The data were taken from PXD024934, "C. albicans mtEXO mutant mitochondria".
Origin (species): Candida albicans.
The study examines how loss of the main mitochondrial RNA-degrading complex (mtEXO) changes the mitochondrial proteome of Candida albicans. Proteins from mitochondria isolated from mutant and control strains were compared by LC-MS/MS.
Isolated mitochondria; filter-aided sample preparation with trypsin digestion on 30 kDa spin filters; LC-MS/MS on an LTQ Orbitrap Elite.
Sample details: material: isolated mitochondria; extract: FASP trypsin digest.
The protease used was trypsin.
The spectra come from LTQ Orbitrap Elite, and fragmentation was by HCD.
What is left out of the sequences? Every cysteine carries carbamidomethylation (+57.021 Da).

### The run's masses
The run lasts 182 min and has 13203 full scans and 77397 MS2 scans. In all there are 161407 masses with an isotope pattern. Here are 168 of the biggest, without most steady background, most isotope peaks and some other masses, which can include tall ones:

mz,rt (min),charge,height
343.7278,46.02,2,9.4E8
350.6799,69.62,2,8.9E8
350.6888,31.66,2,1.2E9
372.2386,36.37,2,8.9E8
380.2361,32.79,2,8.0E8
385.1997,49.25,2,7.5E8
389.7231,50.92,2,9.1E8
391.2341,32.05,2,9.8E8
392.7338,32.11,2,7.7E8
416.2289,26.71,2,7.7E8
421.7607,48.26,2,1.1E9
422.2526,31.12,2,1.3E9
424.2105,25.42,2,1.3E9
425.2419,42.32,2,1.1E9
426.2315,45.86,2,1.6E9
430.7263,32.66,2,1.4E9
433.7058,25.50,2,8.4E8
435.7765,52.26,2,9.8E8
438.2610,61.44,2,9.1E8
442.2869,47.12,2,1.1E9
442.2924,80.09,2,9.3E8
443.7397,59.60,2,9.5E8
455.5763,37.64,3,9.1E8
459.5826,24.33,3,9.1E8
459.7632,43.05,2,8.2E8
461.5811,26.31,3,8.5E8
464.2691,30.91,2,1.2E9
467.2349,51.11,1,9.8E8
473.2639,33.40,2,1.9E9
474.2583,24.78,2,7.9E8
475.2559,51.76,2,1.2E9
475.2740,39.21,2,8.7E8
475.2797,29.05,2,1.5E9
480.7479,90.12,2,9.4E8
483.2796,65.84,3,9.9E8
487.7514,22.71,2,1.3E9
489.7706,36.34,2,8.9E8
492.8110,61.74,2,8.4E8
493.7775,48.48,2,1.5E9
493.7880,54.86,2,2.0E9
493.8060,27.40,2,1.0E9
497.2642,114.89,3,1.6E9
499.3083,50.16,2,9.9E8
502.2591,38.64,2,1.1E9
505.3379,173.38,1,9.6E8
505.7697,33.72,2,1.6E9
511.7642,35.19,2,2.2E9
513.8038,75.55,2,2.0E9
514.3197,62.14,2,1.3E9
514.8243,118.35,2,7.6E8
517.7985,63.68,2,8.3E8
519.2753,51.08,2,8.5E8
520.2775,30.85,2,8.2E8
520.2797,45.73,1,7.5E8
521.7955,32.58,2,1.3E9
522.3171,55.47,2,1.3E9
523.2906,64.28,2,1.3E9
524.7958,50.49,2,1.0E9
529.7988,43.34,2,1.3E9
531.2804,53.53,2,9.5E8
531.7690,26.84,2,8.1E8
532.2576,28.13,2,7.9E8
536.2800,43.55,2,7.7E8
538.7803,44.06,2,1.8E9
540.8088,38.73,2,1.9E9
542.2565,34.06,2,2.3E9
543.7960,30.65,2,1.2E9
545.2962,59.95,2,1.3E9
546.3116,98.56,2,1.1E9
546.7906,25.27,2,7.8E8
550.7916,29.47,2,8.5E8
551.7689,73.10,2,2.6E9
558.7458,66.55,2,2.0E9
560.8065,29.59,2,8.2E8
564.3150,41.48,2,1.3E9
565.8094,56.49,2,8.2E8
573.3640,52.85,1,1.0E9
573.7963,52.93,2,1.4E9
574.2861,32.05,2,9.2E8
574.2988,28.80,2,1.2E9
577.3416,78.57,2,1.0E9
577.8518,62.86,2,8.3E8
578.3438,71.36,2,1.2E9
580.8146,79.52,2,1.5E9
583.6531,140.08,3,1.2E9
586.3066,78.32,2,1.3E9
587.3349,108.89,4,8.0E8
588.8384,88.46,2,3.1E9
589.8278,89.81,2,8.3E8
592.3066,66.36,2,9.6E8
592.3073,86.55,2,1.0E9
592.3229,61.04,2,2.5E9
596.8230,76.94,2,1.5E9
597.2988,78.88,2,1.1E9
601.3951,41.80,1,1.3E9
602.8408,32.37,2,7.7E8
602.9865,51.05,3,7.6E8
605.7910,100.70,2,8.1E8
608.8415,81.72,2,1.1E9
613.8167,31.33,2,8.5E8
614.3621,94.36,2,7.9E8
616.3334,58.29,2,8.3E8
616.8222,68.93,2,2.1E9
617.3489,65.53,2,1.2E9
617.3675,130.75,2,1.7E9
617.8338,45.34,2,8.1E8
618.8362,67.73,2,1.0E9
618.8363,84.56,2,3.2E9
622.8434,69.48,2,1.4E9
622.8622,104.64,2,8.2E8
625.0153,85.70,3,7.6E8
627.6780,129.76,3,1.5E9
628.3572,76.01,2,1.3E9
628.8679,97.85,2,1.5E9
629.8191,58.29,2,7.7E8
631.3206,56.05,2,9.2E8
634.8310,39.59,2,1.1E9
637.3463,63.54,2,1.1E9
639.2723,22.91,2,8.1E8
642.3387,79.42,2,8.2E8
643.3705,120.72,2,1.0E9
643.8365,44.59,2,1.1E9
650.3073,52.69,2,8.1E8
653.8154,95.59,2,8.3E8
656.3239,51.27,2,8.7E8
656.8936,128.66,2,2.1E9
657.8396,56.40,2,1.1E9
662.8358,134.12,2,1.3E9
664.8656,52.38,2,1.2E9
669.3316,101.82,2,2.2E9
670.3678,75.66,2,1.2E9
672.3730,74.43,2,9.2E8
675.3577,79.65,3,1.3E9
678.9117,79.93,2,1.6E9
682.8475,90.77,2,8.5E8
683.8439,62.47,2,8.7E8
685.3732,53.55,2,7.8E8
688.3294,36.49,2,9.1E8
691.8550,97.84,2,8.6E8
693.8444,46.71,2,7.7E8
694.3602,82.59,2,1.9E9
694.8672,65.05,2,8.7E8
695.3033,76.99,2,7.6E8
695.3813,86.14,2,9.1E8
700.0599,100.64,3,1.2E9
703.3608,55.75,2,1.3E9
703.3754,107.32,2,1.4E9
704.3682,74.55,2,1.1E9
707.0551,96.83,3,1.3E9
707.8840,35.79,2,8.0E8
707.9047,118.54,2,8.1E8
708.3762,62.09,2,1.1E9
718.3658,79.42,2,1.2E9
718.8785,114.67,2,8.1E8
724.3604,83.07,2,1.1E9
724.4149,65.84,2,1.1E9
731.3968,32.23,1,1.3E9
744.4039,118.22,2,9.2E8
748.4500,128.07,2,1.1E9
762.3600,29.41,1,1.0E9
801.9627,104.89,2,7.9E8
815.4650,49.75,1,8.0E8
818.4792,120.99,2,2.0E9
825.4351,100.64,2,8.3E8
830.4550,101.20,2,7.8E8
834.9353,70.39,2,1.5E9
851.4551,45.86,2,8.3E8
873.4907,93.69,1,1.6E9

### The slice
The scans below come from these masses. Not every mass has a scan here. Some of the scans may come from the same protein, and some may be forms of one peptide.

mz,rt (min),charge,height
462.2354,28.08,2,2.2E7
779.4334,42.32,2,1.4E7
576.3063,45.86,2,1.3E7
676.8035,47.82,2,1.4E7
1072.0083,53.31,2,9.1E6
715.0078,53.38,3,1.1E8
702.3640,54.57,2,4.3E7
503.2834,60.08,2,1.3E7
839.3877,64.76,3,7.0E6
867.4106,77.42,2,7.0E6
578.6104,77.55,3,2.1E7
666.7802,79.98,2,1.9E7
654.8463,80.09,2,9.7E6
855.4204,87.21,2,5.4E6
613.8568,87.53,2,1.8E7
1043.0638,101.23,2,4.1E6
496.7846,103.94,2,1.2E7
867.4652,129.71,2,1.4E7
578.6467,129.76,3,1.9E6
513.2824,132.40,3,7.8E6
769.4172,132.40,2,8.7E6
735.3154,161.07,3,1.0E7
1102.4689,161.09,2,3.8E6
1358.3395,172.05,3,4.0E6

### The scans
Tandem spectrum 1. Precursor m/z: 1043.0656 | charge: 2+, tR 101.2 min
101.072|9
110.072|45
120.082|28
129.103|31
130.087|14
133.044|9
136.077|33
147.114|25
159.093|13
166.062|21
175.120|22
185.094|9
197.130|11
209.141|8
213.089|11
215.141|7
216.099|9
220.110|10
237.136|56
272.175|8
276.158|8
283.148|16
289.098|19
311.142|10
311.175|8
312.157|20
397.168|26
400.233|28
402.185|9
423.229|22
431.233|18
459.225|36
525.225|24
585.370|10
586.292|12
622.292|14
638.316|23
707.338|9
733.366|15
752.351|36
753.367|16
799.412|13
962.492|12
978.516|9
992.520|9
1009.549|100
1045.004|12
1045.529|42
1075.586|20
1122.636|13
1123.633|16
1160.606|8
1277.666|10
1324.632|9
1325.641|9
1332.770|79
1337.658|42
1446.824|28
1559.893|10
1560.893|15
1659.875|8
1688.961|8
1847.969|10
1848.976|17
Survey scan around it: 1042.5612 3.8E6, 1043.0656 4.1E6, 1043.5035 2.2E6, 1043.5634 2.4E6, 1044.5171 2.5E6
Leading candidate: VHCQLNPLLPIGLNDQPR selected as M+1 99%
From: Casein kinase II subunit beta (CKB2, A0A1D8PNI6)
Peak identities: [(175.120, "y1+"), (272.175, "y2+"), (400.233, "y3+"), (799.412, "y7+"), (1009.549, "y9+"), (1122.636, "y10+"), (1332.770, "y12+"), (1446.824, "y13+"), (1559.893, "y14+"), (237.136, "b2+"), (397.168, "b3+"), (525.225, "b4+"), (638.316, "b5+"), (752.351, "b6+"), (962.492, "b8+"), (1075.586, "b9+"), (992.520, "y9-NH3+"), (209.141, "a2+"), (289.098, "internal CQ"), (402.185, "internal CQL"), (101.072, "imm. Q"), (110.072, "imm. H"), (133.044, "imm. C(cam)"), (1123.633, "y10+ isotope"), (1560.893, "y14+ isotope")]

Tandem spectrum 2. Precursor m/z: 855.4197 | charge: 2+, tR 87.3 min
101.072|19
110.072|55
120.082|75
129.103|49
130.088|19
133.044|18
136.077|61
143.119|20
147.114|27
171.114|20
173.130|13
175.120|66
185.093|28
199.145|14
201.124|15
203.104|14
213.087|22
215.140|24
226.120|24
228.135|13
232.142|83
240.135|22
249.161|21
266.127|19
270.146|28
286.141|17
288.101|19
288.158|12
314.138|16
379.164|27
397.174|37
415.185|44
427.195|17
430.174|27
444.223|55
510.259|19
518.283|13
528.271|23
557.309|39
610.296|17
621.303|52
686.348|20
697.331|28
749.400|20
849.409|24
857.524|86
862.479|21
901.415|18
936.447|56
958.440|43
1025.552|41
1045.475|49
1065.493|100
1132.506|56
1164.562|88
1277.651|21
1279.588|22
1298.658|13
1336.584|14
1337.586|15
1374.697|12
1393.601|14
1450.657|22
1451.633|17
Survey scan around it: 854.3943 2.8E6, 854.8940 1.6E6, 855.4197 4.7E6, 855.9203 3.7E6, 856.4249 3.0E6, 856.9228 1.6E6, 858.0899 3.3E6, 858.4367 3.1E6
Leading candidate: ETTTLVESYELPDGR 99%
From: Actin-related protein 2 (ARP2, A0A1D8PTX1)
Peak identities: [(175.120, "y1+"), (232.142, "y2+"), (444.223, "y4+"), (557.309, "y5+"), (686.348, "y6+"), (849.409, "y7+"), (936.447, "y8+"), (1065.493, "y9+"), (1164.562, "y10+"), (1277.651, "y11+"), (427.195, "y4-NH3+"), (213.087, "b2-H2O+"), (314.138, "b3-H2O+"), (415.185, "b4-H2O+"), (528.271, "b5-H2O+"), (203.104, "a2+"), (136.077, "imm. Y")]
Probably co-isolated: GSLGGGFSSGGFSGGSFSR (2+), giving y6+ 610.296, y7+ 697.331, y10+ 958.440, y11+ 1045.475, y12+ 1132.506

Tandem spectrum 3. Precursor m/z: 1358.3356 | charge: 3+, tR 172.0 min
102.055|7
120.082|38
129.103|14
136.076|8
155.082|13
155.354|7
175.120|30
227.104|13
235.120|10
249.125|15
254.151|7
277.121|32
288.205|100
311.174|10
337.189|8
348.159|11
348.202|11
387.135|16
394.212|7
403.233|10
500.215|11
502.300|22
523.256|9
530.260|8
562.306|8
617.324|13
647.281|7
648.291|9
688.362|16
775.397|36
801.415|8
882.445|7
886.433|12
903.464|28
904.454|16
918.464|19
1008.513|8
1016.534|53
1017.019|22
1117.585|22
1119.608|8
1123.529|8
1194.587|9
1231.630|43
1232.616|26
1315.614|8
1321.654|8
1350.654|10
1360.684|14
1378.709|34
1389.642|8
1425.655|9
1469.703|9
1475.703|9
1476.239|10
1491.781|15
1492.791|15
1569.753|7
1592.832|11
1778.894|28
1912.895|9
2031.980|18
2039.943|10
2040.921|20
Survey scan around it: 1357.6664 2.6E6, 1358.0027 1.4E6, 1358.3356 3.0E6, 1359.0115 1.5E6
Leading candidate: FEAPECLFQ[+0.9840]PHLVDVEQPGVGETLFNTIQSADVDIR selected as M+1 50% / FEAPECLFQPHLVDVEQPGVGETLFNTIQSADVDIR selected as M+2 30% / FEAPECLFQPHLVDVEQ[+0.9840]PGVGETLFNTIQSADVDIR selected as M+1 10%
From: Actin-related protein 2 (ARP2, A0A1D8PTX1)
Peak identities, taking the likeliest candidate: [(175.120, "y1+"), (288.205, "y2+"), (403.233, "y3+"), (502.300, "y4+"), (617.324, "y5+"), (688.362, "y6+"), (775.397, "y7+"), (903.464, "y8+"), (1016.534, "y9+"), (1117.585, "y10+"), (1231.630, "y11+"), (1378.709, "y12+"), (1491.781, "y13+"), (1592.832, "y14+"), (1778.894, "y16+"), (1194.587, "y22++"), (277.121, "b2+"), (348.159, "b3+"), (1569.753, "b13+"), (1912.895, "b16+"), (2040.921, "b17+"), (886.433, "y8-NH3+"), (1360.684, "y12-H2O+"), (1469.703, "b26-NH3++"), (249.125, "a2+"), (155.082, "internal PG"), (227.104, "internal PE"), (235.120, "internal PH"), (254.151, "internal PGV"), (311.174, "internal PGVG"), (348.202, "internal PHL"), (387.135, "internal PEC"), (500.215, "internal PECL"), (102.055, "imm. E"), (120.082, "imm. F"), (1492.791, "y13+ isotope")]

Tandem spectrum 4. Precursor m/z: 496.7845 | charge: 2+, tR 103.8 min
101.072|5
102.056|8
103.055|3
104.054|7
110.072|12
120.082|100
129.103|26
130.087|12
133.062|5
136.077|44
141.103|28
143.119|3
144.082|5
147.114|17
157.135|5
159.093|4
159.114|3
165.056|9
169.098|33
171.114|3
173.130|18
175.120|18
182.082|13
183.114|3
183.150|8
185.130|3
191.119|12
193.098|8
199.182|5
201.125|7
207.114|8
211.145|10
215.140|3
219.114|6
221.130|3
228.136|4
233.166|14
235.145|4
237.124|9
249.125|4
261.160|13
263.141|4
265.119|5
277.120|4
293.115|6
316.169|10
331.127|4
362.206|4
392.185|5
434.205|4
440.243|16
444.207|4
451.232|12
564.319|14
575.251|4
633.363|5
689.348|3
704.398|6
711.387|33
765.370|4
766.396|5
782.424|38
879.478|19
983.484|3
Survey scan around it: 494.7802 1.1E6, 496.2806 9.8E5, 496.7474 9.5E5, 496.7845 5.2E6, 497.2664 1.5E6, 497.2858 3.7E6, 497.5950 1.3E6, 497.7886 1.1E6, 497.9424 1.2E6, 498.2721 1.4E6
Leading candidate: IPAFIFER 99%
From: Casein kinase II subunit alpha (CKA2, Q59ZI9)
Peak identities: [(175.120, "y1+"), (451.232, "y3+"), (564.319, "y4+"), (711.387, "y5+"), (782.424, "y6+"), (879.478, "y7+"), (440.243, "y7++"), (211.145, "b2+"), (434.205, "y3-NH3+"), (183.150, "a2+"), (316.169, "internal PAF"), (102.056, "imm. E"), (120.082, "imm. F")]

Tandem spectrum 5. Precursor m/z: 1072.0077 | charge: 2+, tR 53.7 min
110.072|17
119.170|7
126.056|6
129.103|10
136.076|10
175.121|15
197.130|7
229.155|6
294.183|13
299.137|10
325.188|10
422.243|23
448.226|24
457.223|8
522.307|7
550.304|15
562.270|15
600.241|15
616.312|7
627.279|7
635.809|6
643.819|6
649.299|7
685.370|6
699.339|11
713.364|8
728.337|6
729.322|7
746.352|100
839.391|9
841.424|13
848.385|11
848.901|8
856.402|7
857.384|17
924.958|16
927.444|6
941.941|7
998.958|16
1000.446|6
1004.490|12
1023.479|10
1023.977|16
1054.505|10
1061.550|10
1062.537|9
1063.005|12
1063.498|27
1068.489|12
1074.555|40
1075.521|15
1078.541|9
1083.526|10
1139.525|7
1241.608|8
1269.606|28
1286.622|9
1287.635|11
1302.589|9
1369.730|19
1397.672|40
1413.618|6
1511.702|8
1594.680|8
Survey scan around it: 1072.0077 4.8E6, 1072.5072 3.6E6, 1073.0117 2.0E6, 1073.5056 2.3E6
Leading candidate: PPVQQYQYAGHQPSNWDK 99%
From: Protein MGR2 (CAALFM_C100460WA, Q5ABA8)
Peak identities: [(448.226, "y3+"), (562.270, "y4+"), (649.299, "y5+"), (746.352, "y6+"), (1068.489, "y9+"), (1139.525, "y10+"), (1302.589, "y11+"), (1023.479, "y17++"), (294.183, "b3+"), (422.243, "b4+"), (550.304, "b5+"), (713.364, "b6+"), (841.424, "b7+"), (1004.490, "b8+"), (1075.521, "b9+"), (1269.606, "b11+"), (1397.672, "b12+"), (699.339, "b12++"), (998.958, "b17++"), (129.103, "y1-H2O+"), (728.337, "y6-H2O+"), (729.322, "y6-NH3+"), (856.402, "y7-H2O+"), (857.384, "y7-NH3+"), (1413.618, "y12-NH3+"), (839.391, "b15-H2O++"), (522.307, "a5+"), (685.370, "a6+"), (1241.608, "a11+"), (1063.005, "precursor-H2O++"), (1063.498, "precursor-NH3++"), (197.130, "internal PV"), (299.137, "internal PSN"), (325.188, "internal PVQ"), (600.241, "internal PSNWD"), (616.312, "internal PVQQY"), (110.072, "imm. H"), (136.076, "imm. Y"), (1023.977, "y17++ isotope")]

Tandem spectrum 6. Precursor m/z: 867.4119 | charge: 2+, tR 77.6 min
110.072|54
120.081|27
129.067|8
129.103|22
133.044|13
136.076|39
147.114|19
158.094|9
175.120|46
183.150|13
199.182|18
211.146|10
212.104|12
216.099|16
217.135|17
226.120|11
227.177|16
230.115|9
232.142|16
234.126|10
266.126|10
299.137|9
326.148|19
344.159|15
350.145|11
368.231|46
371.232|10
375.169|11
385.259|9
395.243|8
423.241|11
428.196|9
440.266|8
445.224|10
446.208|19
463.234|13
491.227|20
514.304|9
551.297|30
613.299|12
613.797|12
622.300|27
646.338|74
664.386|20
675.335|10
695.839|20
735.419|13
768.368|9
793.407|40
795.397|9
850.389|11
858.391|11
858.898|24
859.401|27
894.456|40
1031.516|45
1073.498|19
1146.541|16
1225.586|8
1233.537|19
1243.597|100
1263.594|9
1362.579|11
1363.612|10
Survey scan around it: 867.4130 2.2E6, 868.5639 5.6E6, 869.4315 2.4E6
Leading candidate: AGTNFPDHTFPSMVGR 99%
From: Actin-related protein 2 (ARP2, A0A1D8PTX1)
Peak identities: [(175.120, "y1+"), (232.142, "y2+"), (646.338, "y6+"), (793.407, "y7+"), (894.456, "y8+"), (1031.516, "y9+"), (1146.541, "y10+"), (1243.597, "y11+"), (622.300, "y11++"), (695.839, "y12++"), (129.067, "b2+"), (230.115, "b3+"), (344.159, "b4+"), (491.227, "b5+"), (158.094, "y1-NH3+"), (445.224, "y4-NH3+"), (1225.586, "y11-H2O+"), (613.299, "y11-H2O++"), (212.104, "b3-H2O+"), (326.148, "b4-H2O+"), (463.234, "a5+"), (858.898, "precursor-NH3++"), (216.099, "internal TN"), (375.169, "internal SMVG"), (110.072, "imm. H"), (120.081, "imm. F"), (613.797, "y11-H2O++ isotope"), (859.401, "precursor-NH3++ isotope")]

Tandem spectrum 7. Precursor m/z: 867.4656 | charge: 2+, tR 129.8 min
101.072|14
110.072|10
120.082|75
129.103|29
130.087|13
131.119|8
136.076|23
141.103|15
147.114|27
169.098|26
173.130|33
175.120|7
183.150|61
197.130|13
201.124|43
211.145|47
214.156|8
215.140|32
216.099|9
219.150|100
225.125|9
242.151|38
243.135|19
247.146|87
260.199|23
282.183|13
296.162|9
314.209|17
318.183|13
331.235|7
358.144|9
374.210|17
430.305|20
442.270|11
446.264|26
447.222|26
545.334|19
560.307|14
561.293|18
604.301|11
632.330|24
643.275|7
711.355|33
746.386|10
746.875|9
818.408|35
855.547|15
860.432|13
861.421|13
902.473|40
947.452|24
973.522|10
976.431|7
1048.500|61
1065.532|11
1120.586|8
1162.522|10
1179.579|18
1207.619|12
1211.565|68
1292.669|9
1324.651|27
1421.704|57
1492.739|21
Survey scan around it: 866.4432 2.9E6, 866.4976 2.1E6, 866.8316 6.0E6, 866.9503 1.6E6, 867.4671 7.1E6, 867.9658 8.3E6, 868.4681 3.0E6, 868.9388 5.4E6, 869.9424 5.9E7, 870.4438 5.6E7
Leading candidate: SLLQINYPMEN[+0.9840]GIIK 99%
From: Actin-related protein 2 (ARP2, A0A1D8PTX1)
Peak identities: [(147.114, "y1+"), (260.199, "y2+"), (430.305, "y4+"), (545.334, "y5+"), (902.473, "y8+"), (1065.532, "y9+"), (1179.579, "y10+"), (1292.669, "y11+"), (201.124, "b2+"), (314.209, "b3+"), (442.270, "b4+"), (129.103, "y1-H2O+"), (130.087, "y1-NH3+"), (1048.500, "y9-NH3+"), (173.130, "a2+"), (358.144, "internal PME"), (643.275, "internal PMEN[+0.9840]GI"), (101.072, "imm. Q"), (136.076, "imm. Y")]

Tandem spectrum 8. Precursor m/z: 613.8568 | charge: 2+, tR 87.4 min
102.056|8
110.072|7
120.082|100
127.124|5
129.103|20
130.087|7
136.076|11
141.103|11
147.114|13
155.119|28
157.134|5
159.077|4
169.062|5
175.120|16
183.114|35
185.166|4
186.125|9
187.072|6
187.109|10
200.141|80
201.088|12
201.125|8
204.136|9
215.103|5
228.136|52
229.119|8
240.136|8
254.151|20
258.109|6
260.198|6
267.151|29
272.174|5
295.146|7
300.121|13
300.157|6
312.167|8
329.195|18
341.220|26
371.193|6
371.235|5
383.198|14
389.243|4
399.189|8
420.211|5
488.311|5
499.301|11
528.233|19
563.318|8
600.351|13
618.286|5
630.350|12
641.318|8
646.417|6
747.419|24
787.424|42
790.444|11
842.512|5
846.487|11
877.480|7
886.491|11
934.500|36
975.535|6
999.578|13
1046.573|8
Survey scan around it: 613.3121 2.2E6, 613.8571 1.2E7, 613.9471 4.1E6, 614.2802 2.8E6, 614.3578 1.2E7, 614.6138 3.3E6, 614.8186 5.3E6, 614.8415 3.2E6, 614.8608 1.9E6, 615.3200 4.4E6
Leading candidate: NILVPSDVEIK 99%
From: Actin-related protein 2 (ARP2, A0A1D8PTX1)
Peak identities: [(147.114, "y1+"), (260.198, "y2+"), (389.243, "y3+"), (488.311, "y4+"), (787.424, "y7+"), (886.491, "y8+"), (999.578, "y9+"), (228.136, "b2+"), (341.220, "b3+"), (129.103, "y1-H2O+"), (130.087, "y1-NH3+"), (371.235, "y3-H2O+"), (200.141, "a2+"), (300.121, "internal PSD"), (399.189, "internal VPSD"), (528.233, "internal PSDVE"), (641.318, "internal PSDVEI"), (102.056, "imm. E")]
Probably co-isolated: FFGSGGLSSTIR (2+), giving y1+ 175.120, b2+ 295.146, y5+ 563.318, y8+ 790.444, y9+ 877.480, y10+ 934.500

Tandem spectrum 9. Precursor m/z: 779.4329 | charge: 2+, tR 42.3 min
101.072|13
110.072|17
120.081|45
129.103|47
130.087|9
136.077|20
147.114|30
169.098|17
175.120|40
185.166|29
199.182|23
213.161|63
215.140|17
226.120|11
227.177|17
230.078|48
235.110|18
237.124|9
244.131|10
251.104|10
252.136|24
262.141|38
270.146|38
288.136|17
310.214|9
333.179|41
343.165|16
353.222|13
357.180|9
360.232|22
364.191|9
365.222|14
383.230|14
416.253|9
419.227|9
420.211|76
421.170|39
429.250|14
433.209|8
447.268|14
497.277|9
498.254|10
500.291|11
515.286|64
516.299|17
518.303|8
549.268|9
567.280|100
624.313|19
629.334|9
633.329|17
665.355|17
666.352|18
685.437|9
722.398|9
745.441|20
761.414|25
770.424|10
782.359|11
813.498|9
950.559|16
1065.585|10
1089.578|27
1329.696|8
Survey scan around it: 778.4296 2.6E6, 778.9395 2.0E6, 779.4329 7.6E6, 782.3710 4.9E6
Leading candidate: LLTYDHQLRPTAK selected as M+2 90%
From: Casein kinase II subunit alpha (CKA2, Q59ZI9)
Peak identities: [(147.114, "y1+"), (416.253, "y4+"), (685.437, "y6+"), (813.498, "y7+"), (950.559, "y8+"), (1065.585, "y9+"), (1329.696, "y11+"), (665.355, "y11++"), (227.177, "b2+"), (129.103, "y1-H2O+"), (130.087, "y1-NH3+"), (310.214, "b3-H2O+"), (199.182, "a2+"), (101.072, "imm. Q"), (110.072, "imm. H"), (136.077, "imm. Y")]

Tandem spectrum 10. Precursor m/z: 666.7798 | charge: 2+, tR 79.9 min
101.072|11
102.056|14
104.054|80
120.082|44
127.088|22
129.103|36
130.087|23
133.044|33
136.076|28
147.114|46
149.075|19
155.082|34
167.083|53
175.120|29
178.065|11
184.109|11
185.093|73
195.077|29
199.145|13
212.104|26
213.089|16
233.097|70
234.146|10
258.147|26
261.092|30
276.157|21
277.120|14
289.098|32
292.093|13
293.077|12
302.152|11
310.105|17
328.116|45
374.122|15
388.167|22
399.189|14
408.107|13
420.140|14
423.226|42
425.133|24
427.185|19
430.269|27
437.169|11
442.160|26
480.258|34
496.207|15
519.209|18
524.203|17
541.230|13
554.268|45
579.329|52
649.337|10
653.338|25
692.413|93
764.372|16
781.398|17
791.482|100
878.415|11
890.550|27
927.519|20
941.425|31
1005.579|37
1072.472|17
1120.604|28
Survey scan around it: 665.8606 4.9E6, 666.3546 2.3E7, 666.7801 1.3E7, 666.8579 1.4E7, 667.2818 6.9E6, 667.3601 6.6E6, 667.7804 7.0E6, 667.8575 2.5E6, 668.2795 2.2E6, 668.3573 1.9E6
Leading candidate: EMMCQVMFEK 99%
From: Actin-related protein 2 (ARP2, A0A1D8PTX1)
Peak identities: [(147.114, "y1+"), (276.157, "y2+"), (423.226, "y3+"), (554.268, "y4+"), (653.338, "y5+"), (781.398, "y6+"), (941.425, "y7+"), (1072.472, "y8+"), (261.092, "b2+"), (129.103, "y1-H2O+"), (130.087, "y1-NH3+"), (258.147, "y2-H2O+"), (764.372, "y6-NH3+"), (374.122, "b3-H2O+"), (102.056, "a1+"), (233.097, "a2+"), (388.167, "internal CQV"), (420.140, "internal MCQ"), (519.209, "internal MCQV"), (101.072, "imm. Q"), (104.054, "imm. M"), (120.082, "imm. F"), (133.044, "imm. C(cam)")]
Probably co-isolated: NPDDVVIVAAYR (2+), giving y1+ 175.120, b2+ 212.104, b4+ 442.160, y4+ 480.258, b5+ 541.230, y5+ 579.329, y6+ 692.413, y7+ 791.482, y8+ 890.550, y9+ 1005.579, y10+ 1120.604

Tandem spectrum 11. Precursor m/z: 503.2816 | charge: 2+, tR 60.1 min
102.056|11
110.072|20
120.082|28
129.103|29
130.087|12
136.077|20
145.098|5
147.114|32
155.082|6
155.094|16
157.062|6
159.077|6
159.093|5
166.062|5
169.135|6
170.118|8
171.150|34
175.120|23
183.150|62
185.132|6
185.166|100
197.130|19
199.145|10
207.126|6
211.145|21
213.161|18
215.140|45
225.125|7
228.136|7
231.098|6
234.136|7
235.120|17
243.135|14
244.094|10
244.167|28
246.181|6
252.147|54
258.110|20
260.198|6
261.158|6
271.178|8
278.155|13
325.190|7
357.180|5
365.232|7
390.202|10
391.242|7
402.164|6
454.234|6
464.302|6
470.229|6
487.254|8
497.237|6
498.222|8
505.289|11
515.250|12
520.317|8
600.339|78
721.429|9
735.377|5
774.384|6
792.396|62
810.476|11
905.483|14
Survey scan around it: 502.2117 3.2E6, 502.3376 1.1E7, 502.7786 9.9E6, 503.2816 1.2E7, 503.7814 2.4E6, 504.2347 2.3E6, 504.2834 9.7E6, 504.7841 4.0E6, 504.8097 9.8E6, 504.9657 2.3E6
Leading candidate: VLGTENLMK selected as M+1 99%
From: Casein kinase II subunit alpha (CKA2, Q59ZI9)
Peak identities: [(147.114, "y1+"), (278.155, "y2+"), (391.242, "y3+"), (505.289, "y4+"), (735.377, "y6+"), (792.396, "y7+"), (905.483, "y8+"), (213.161, "b2+"), (129.103, "y1-H2O+"), (130.087, "y1-NH3+"), (774.384, "y7-H2O+"), (185.166, "a2+"), (357.180, "internal ENL"), (402.164, "internal GTEN"), (102.056, "imm. E")]

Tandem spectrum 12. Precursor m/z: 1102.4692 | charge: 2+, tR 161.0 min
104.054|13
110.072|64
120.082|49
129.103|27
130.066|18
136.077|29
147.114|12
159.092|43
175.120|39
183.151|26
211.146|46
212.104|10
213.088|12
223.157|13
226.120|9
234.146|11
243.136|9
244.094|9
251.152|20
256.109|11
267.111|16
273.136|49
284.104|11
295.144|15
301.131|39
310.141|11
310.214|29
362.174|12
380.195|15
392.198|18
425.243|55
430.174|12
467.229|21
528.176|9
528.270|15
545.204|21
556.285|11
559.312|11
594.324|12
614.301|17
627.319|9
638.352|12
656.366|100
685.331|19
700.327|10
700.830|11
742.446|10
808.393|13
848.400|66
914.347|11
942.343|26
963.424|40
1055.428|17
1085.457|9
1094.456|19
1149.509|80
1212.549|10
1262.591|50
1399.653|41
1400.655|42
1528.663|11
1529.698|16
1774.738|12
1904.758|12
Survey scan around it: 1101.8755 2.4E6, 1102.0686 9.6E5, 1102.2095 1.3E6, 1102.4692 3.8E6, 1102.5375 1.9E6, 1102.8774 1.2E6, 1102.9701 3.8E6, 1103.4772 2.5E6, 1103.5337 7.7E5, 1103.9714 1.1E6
Leading candidate: NWEDMEHLWDYAFYER 99%
From: Actin-related protein 2 (ARP2, A0A1D8PTX1)
Peak identities: [(175.120, "y1+"), (467.229, "y3+"), (614.301, "y4+"), (685.331, "y5+"), (848.400, "y6+"), (963.424, "y7+"), (1149.509, "y8+"), (1262.591, "y9+"), (1399.653, "y10+"), (700.327, "y10++"), (1774.738, "y13+"), (301.131, "b2+"), (430.174, "b3+"), (545.204, "b4+"), (942.343, "b7+"), (1055.428, "b8+"), (284.104, "b2-NH3+"), (528.176, "b4-NH3+"), (273.136, "a2+"), (914.347, "a7+"), (223.157, "internal HL-CO"), (251.152, "internal HL"), (267.111, "internal EH"), (380.195, "internal EHL"), (104.054, "imm. M"), (110.072, "imm. H"), (120.082, "imm. F"), (136.077, "imm. Y"), (159.092, "imm. W"), (700.830, "y10++ isotope"), (1400.655, "y10+ isotope")]

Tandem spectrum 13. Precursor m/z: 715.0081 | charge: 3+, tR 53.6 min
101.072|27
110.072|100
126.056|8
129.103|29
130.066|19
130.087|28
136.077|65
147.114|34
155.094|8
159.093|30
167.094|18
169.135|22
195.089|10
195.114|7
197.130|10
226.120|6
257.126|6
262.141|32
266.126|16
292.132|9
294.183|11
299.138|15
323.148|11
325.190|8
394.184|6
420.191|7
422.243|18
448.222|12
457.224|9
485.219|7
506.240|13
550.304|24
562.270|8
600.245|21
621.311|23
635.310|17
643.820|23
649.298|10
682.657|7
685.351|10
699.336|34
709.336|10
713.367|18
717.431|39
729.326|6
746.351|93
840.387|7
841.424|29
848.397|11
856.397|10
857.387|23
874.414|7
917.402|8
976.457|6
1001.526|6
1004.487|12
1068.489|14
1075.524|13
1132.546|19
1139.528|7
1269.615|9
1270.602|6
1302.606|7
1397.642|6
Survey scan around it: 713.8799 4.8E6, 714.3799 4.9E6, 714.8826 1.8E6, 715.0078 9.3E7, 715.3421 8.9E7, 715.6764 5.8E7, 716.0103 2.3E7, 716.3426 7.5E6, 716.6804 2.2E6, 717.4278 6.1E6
The same neutral mass as scan 5, in a different charge state and at about the same time. Shared peaks include that scan's b12++, y3+, y4+, y5+, y6+, y9+, y10+ and y11+.
Leading candidate: PPVQQYQYAGHQPSNWDK 99%
From: Protein MGR2 (CAALFM_C100460WA, Q5ABA8)
Peak identities: [(147.114, "y1+"), (262.141, "y2+"), (448.222, "y3+"), (562.270, "y4+"), (649.298, "y5+"), (746.351, "y6+"), (874.414, "y7+"), (506.240, "y8++"), (1068.489, "y9+"), (1139.528, "y10+"), (1302.606, "y11+"), (682.657, "y17+++"), (195.114, "b2+"), (294.183, "b3+"), (422.243, "b4+"), (550.304, "b5+"), (713.367, "b6+"), (841.424, "b7+"), (1004.487, "b8+"), (1075.524, "b9+"), (1132.546, "b10+"), (1269.615, "b11+"), (635.310, "b11++"), (699.336, "b12++"), (848.397, "b15++"), (129.103, "y1-H2O+"), (130.087, "y1-NH3+"), (729.326, "y6-NH3+"), (856.397, "y7-H2O+"), (857.387, "y7-NH3+"), (709.336, "precursor-NH3+++"), (167.094, "internal GH-CO"), (169.135, "internal PV-CO"), (195.089, "internal GH"), (197.130, "internal PV"), (226.120, "internal QP"), (257.126, "internal QQ"), (266.126, "internal HQ"), (292.132, "internal QY"), (299.138, "internal PSN"), (323.148, "internal GHQ"), (325.190, "internal PVQ"), (394.184, "internal AGHQ"), (420.191, "internal QQY"), (485.219, "internal PSNW"), (600.245, "internal PSNWD"), (101.072, "imm. Q"), (110.072, "imm. H"), (136.077, "imm. Y"), (159.093, "imm. W")]

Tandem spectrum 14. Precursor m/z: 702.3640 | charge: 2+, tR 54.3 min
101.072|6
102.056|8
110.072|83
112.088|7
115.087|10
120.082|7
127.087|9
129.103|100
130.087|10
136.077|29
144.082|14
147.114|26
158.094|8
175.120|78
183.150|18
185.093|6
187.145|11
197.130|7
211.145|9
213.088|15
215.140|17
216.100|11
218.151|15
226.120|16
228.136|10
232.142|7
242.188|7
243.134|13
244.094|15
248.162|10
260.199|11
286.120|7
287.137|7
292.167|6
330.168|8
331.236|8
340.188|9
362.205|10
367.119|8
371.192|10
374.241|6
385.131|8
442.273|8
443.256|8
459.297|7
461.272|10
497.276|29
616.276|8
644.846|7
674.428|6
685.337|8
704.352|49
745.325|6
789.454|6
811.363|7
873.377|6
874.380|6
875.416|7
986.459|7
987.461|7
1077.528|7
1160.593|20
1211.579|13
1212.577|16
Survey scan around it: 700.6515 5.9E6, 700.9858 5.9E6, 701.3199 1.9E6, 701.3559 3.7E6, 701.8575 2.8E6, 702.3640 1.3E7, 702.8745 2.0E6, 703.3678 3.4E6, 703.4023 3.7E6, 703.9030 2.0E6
Leading candidate: GDSNNDQLVQIAK selected as M+2 70%
From: Casein kinase II subunit alpha (CKA2, Q59ZI9), if the peptide is right
Peak identities: [(147.114, "y1+"), (218.151, "y2+"), (331.236, "y3+"), (459.297, "y4+"), (129.103, "y1-H2O+"), (130.087, "y1-NH3+"), (442.273, "y4-NH3+"), (101.072, "imm. Q")]

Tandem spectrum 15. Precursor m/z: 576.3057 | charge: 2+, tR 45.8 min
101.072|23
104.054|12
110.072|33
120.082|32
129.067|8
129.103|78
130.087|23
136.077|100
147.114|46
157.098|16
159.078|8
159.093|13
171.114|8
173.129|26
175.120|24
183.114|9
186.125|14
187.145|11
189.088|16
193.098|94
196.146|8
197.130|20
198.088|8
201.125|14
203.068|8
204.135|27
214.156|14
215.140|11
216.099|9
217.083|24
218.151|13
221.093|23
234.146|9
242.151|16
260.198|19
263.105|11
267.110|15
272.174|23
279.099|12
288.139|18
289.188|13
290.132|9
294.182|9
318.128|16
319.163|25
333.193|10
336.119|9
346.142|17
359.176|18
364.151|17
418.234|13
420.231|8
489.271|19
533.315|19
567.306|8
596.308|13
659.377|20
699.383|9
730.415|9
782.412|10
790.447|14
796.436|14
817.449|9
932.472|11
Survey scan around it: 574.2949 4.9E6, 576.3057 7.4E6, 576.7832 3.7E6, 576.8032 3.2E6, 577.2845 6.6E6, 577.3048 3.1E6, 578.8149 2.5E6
Leading candidate: QLQSVSSQFK 90%
From: Casein kinase II subunit beta (CKB2, A0A1D8PNI6)
Peak identities: [(147.114, "y1+"), (294.182, "y2+"), (596.308, "y5+"), (782.412, "y7+"), (242.151, "b2+"), (129.103, "y1-H2O+"), (130.087, "y1-NH3+"), (101.072, "a1+"), (214.156, "a2+"), (567.306, "precursor-H2O++"), (120.082, "imm. F")]
Probably co-isolated: GYDSAGIAVDGK (2+), giving y2+ 204.135, b2+ 221.093, y3+ 319.163, b3+ 336.119, y4+ 418.234, y5+ 489.271, y7+ 659.377, y8+ 730.415, y9+ 817.449, y10+ 932.472

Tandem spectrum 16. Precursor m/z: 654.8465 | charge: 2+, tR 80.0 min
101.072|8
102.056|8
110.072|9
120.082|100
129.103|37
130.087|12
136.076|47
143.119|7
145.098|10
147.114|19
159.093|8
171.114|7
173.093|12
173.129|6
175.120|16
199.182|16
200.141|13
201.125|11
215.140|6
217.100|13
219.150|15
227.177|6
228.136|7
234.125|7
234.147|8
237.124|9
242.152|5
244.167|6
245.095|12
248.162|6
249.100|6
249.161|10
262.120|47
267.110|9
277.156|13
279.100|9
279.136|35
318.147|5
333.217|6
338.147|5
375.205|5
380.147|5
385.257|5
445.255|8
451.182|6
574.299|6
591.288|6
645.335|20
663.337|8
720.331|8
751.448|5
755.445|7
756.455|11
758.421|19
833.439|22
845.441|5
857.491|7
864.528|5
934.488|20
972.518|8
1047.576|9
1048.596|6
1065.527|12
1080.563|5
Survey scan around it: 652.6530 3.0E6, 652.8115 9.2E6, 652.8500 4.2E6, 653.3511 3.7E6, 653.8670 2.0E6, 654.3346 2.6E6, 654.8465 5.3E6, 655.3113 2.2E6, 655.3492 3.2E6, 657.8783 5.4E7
Leading candidate: FNLTGLNSEVSK 99%
From: Casein kinase II subunit beta (CKB2, A0A1D8PNI6)
Peak identities: [(147.114, "y1+"), (234.147, "y2+"), (333.217, "y3+"), (663.337, "y6+"), (833.439, "y8+"), (934.488, "y9+"), (1047.576, "y10+"), (262.120, "b2+"), (375.205, "b3+"), (129.103, "y1-H2O+"), (130.087, "y1-NH3+"), (245.095, "b2-NH3+"), (234.125, "a2+"), (102.056, "imm. E"), (120.082, "imm. F")]

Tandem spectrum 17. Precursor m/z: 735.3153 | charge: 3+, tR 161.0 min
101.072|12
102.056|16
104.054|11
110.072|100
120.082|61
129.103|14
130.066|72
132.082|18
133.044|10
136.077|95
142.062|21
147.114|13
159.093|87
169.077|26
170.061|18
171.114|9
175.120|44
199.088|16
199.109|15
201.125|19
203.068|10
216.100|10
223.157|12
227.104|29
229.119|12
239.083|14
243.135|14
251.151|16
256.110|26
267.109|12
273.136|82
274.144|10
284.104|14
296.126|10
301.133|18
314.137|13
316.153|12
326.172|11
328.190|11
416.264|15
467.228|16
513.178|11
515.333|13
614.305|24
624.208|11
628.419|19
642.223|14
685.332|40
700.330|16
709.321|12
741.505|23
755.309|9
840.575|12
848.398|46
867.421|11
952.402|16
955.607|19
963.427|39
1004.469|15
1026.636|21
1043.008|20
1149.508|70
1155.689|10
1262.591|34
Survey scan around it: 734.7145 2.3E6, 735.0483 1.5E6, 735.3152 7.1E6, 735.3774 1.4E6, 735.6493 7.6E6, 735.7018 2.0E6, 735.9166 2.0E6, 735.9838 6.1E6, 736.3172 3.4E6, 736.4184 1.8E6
The same neutral mass as scan 12, at another charge and at about the same time. Recurring here: scan 12's y1+, y3+, y5+, y6+, y7+, y8+, y9+ and y10++.
Leading candidate: NWEDMEHLWDYAFYER 99%
From: Actin-related protein 2 (ARP2, A0A1D8PTX1)
Peak identities: [(175.120, "y1+"), (467.228, "y3+"), (685.332, "y5+"), (848.398, "y6+"), (963.427, "y7+"), (1149.508, "y8+"), (1262.591, "y9+"), (700.330, "y10++"), (952.402, "y14++"), (301.133, "b2+"), (284.104, "b2-NH3+"), (273.136, "a2+"), (223.157, "internal HL-CO"), (251.151, "internal HL"), (267.109, "internal EH"), (513.178, "internal DMEH"), (102.056, "imm. E"), (104.054, "imm. M"), (110.072, "imm. H"), (120.082, "imm. F"), (136.077, "imm. Y"), (159.093, "imm. W")]
Probably co-isolated: SDLEADVLLVAIGR (2+), giving b2+ 203.068, b3+ 316.153, y4+ 416.264, y5+ 515.333, y6+ 628.419, y7+ 741.505, y8+ 840.575, y10+ 1026.636, y11+ 1155.689

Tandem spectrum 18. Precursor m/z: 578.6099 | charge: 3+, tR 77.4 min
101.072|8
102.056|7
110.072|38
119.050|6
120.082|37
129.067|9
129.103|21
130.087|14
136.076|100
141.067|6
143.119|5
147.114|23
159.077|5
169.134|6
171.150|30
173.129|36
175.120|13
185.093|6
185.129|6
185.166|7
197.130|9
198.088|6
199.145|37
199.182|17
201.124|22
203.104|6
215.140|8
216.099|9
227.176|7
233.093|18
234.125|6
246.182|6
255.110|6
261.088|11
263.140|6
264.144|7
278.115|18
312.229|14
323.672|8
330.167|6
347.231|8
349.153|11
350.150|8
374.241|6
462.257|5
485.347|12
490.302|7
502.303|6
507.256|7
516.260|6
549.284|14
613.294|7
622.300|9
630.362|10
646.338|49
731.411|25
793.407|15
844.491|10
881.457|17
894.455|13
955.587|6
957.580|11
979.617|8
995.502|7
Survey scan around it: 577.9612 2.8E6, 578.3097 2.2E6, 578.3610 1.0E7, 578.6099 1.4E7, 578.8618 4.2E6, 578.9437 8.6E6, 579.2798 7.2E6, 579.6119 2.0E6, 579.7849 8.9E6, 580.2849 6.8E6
Same neutral mass as scan 6, in a different charge state and at about the same time. The peaks in common include that scan's b2+, y1+, y6+, y7+, y8+ and y11++.
Leading candidate: AGTNFPDHTFPSMVGR 99%
From: Actin-related protein 2 (ARP2, A0A1D8PTX1)
Peak identities: [(175.120, "y1+"), (462.257, "y4+"), (549.284, "y5+"), (646.338, "y6+"), (323.672, "y6++"), (793.407, "y7+"), (894.455, "y8+"), (516.260, "y9++"), (622.300, "y11++"), (129.067, "b2+"), (507.256, "y9-H2O++"), (613.294, "y11-H2O++"), (101.072, "a2+"), (350.150, "internal PDH"), (110.072, "imm. H"), (120.082, "imm. F")]

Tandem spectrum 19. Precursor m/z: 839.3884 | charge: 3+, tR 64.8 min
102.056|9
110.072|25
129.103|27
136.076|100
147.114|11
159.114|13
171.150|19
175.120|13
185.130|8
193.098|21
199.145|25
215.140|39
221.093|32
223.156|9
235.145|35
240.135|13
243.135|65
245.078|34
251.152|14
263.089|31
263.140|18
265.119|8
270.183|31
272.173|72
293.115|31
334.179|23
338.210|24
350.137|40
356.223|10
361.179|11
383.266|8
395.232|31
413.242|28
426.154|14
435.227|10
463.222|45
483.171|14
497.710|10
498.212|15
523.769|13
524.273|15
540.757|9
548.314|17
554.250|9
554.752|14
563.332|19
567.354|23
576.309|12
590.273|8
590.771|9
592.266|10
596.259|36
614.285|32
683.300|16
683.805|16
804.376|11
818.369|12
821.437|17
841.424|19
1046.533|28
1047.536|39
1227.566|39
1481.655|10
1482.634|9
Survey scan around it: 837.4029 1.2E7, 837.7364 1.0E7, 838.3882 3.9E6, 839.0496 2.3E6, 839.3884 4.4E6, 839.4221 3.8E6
Leading candidate: not identified

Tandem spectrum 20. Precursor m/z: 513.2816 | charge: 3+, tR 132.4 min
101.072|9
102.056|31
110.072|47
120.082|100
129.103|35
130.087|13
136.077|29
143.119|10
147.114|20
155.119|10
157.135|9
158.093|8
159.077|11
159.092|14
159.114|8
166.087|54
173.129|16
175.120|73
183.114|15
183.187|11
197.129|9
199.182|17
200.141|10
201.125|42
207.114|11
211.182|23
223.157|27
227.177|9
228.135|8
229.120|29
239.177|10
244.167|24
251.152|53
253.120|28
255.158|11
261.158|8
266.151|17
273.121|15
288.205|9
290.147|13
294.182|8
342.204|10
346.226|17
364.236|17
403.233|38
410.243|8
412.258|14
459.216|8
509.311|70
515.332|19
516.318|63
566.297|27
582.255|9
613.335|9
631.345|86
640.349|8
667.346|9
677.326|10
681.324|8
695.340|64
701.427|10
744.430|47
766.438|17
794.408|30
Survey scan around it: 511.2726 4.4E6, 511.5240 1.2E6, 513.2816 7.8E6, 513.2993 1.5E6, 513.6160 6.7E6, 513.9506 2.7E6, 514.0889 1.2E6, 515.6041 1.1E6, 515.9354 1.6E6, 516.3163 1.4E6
Leading candidate: HLISDEVLDLIDR 99%
From: Casein kinase II subunit alpha (CKA2, Q59ZI9)
Peak identities: [(175.120, "y1+"), (290.147, "y2+"), (403.233, "y3+"), (516.318, "y4+"), (631.345, "y5+"), (744.430, "y6+"), (251.152, "b2+"), (364.236, "b3+"), (566.297, "b5+"), (695.340, "b6+"), (794.408, "b7+"), (158.093, "y1-NH3+"), (273.121, "y2-NH3+"), (613.335, "y5-H2O+"), (346.226, "b3-H2O+"), (677.326, "b6-H2O+"), (223.157, "a2+"), (667.346, "a6+"), (173.129, "internal IS-CO"), (183.114, "internal IS-H2O"), (199.182, "internal LI-CO"), (201.125, "internal IS"), (227.177, "internal LI"), (229.120, "internal EV"), (342.204, "internal EVL"), (102.056, "imm. E"), (110.072, "imm. H")]

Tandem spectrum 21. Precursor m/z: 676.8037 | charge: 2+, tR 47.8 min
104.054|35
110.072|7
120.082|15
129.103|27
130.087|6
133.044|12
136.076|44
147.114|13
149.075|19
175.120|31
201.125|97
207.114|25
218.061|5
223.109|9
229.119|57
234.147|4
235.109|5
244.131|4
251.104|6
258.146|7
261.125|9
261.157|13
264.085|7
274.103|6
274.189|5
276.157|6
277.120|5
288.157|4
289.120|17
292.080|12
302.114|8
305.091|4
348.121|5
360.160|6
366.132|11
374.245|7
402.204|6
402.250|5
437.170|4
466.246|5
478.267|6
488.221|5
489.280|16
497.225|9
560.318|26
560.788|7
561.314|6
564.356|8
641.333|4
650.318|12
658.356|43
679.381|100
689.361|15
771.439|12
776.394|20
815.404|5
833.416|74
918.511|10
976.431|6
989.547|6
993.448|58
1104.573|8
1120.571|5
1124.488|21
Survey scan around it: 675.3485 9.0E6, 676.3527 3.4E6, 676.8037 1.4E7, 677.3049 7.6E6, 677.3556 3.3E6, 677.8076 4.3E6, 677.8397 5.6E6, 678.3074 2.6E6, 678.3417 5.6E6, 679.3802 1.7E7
Leading candidate: DIMCGSEASQVR 99%
From: Actin-related protein 2 (ARP2, A0A1D8PTX1)
Peak identities: [(175.120, "y1+"), (274.189, "y2+"), (402.250, "y3+"), (489.280, "y4+"), (560.318, "y5+"), (689.361, "y6+"), (776.394, "y7+"), (833.416, "y8+"), (993.448, "y9+"), (497.225, "y9++"), (1124.488, "y10+"), (229.119, "b2+"), (360.160, "b3+"), (815.404, "y8-H2O+"), (488.221, "y9-H2O++"), (201.125, "a2+"), (218.061, "internal CG"), (264.085, "internal MC-CO"), (274.103, "internal GSE"), (292.080, "internal MC"), (305.091, "internal CGS"), (104.054, "imm. M"), (133.044, "imm. C(cam)")]

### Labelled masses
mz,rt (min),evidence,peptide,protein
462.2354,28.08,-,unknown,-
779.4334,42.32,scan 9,LLTYDHQLRPTAK selected as M+2,CKA2
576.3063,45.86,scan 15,QLQSVSSQFK,CKB2
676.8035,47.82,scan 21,DIMCGSEASQVR,ARP2
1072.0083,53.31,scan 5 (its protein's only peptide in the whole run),PPVQQYQYAGHQPSNWDK,Protein MGR2 (Q5ABA8) (rests on one peptide)
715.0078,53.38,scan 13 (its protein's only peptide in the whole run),PPVQQYQYAGHQPSNWDK,Protein MGR2 (Q5ABA8) (rests on one peptide)
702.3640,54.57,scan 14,GDSNNDQLVQIAK selected as M+2 (uncertain),"CKA2, if the peptide is right"
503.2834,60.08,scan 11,VLGTENLMK selected as M+1,CKA2
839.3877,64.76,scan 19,unknown,-
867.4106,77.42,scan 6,AGTNFPDHTFPSMVGR,ARP2
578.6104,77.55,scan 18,AGTNFPDHTFPSMVGR,ARP2
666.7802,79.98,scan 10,EMMCQVMFEK,ARP2
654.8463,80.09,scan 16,FNLTGLNSEVSK,CKB2
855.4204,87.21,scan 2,ETTTLVESYELPDGR,ARP2
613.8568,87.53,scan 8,NILVPSDVEIK,ARP2
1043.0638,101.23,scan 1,VHCQLNPLLPIGLNDQPR selected as M+1,CKB2
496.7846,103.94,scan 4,IPAFIFER,CKA2
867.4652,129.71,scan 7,SLLQINYPMEN[+0.9840]GIIK,ARP2
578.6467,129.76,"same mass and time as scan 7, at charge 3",SLLQINYPMEN[+0.9840]GIIK,ARP2
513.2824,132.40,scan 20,HLISDEVLDLIDR,CKA2
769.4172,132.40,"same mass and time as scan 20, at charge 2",HLISDEVLDLIDR,CKA2
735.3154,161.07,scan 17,NWEDMEHLWDYAFYER,ARP2
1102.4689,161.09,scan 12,NWEDMEHLWDYAFYER,ARP2
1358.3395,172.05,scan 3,FEAPECLFQ[+0.9840]PHLVDVEQPGVGETLFNTIQSADVDIR selected as M+1 (uncertain),ARP2

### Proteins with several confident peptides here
- Scans 1, 15 and 16: 3 peptides of Casein kinase II subunit beta (CKB2, A0A1D8PNI6). These scans cover residues 43-54, 119-136 and 251-260 of its 267 residues.
- Scans 2, 3, 6, 7, 8, 10, 12, 17, 18 and 21: 8 peptides of Actin-related protein 2 (ARP2, A0A1D8PTX1). These scans cover residues 19-34, 43-96, 120-129, 235-249 and 258-293 of its 391 residues.
- Scans 4, 9, 11 and 20: 4 peptides of Casein kinase II subunit alpha (CKA2, Q59ZI9). These scans cover residues 111-118, 251-259 and 294-319 of its 329 residues. Scan 14 may belong here too.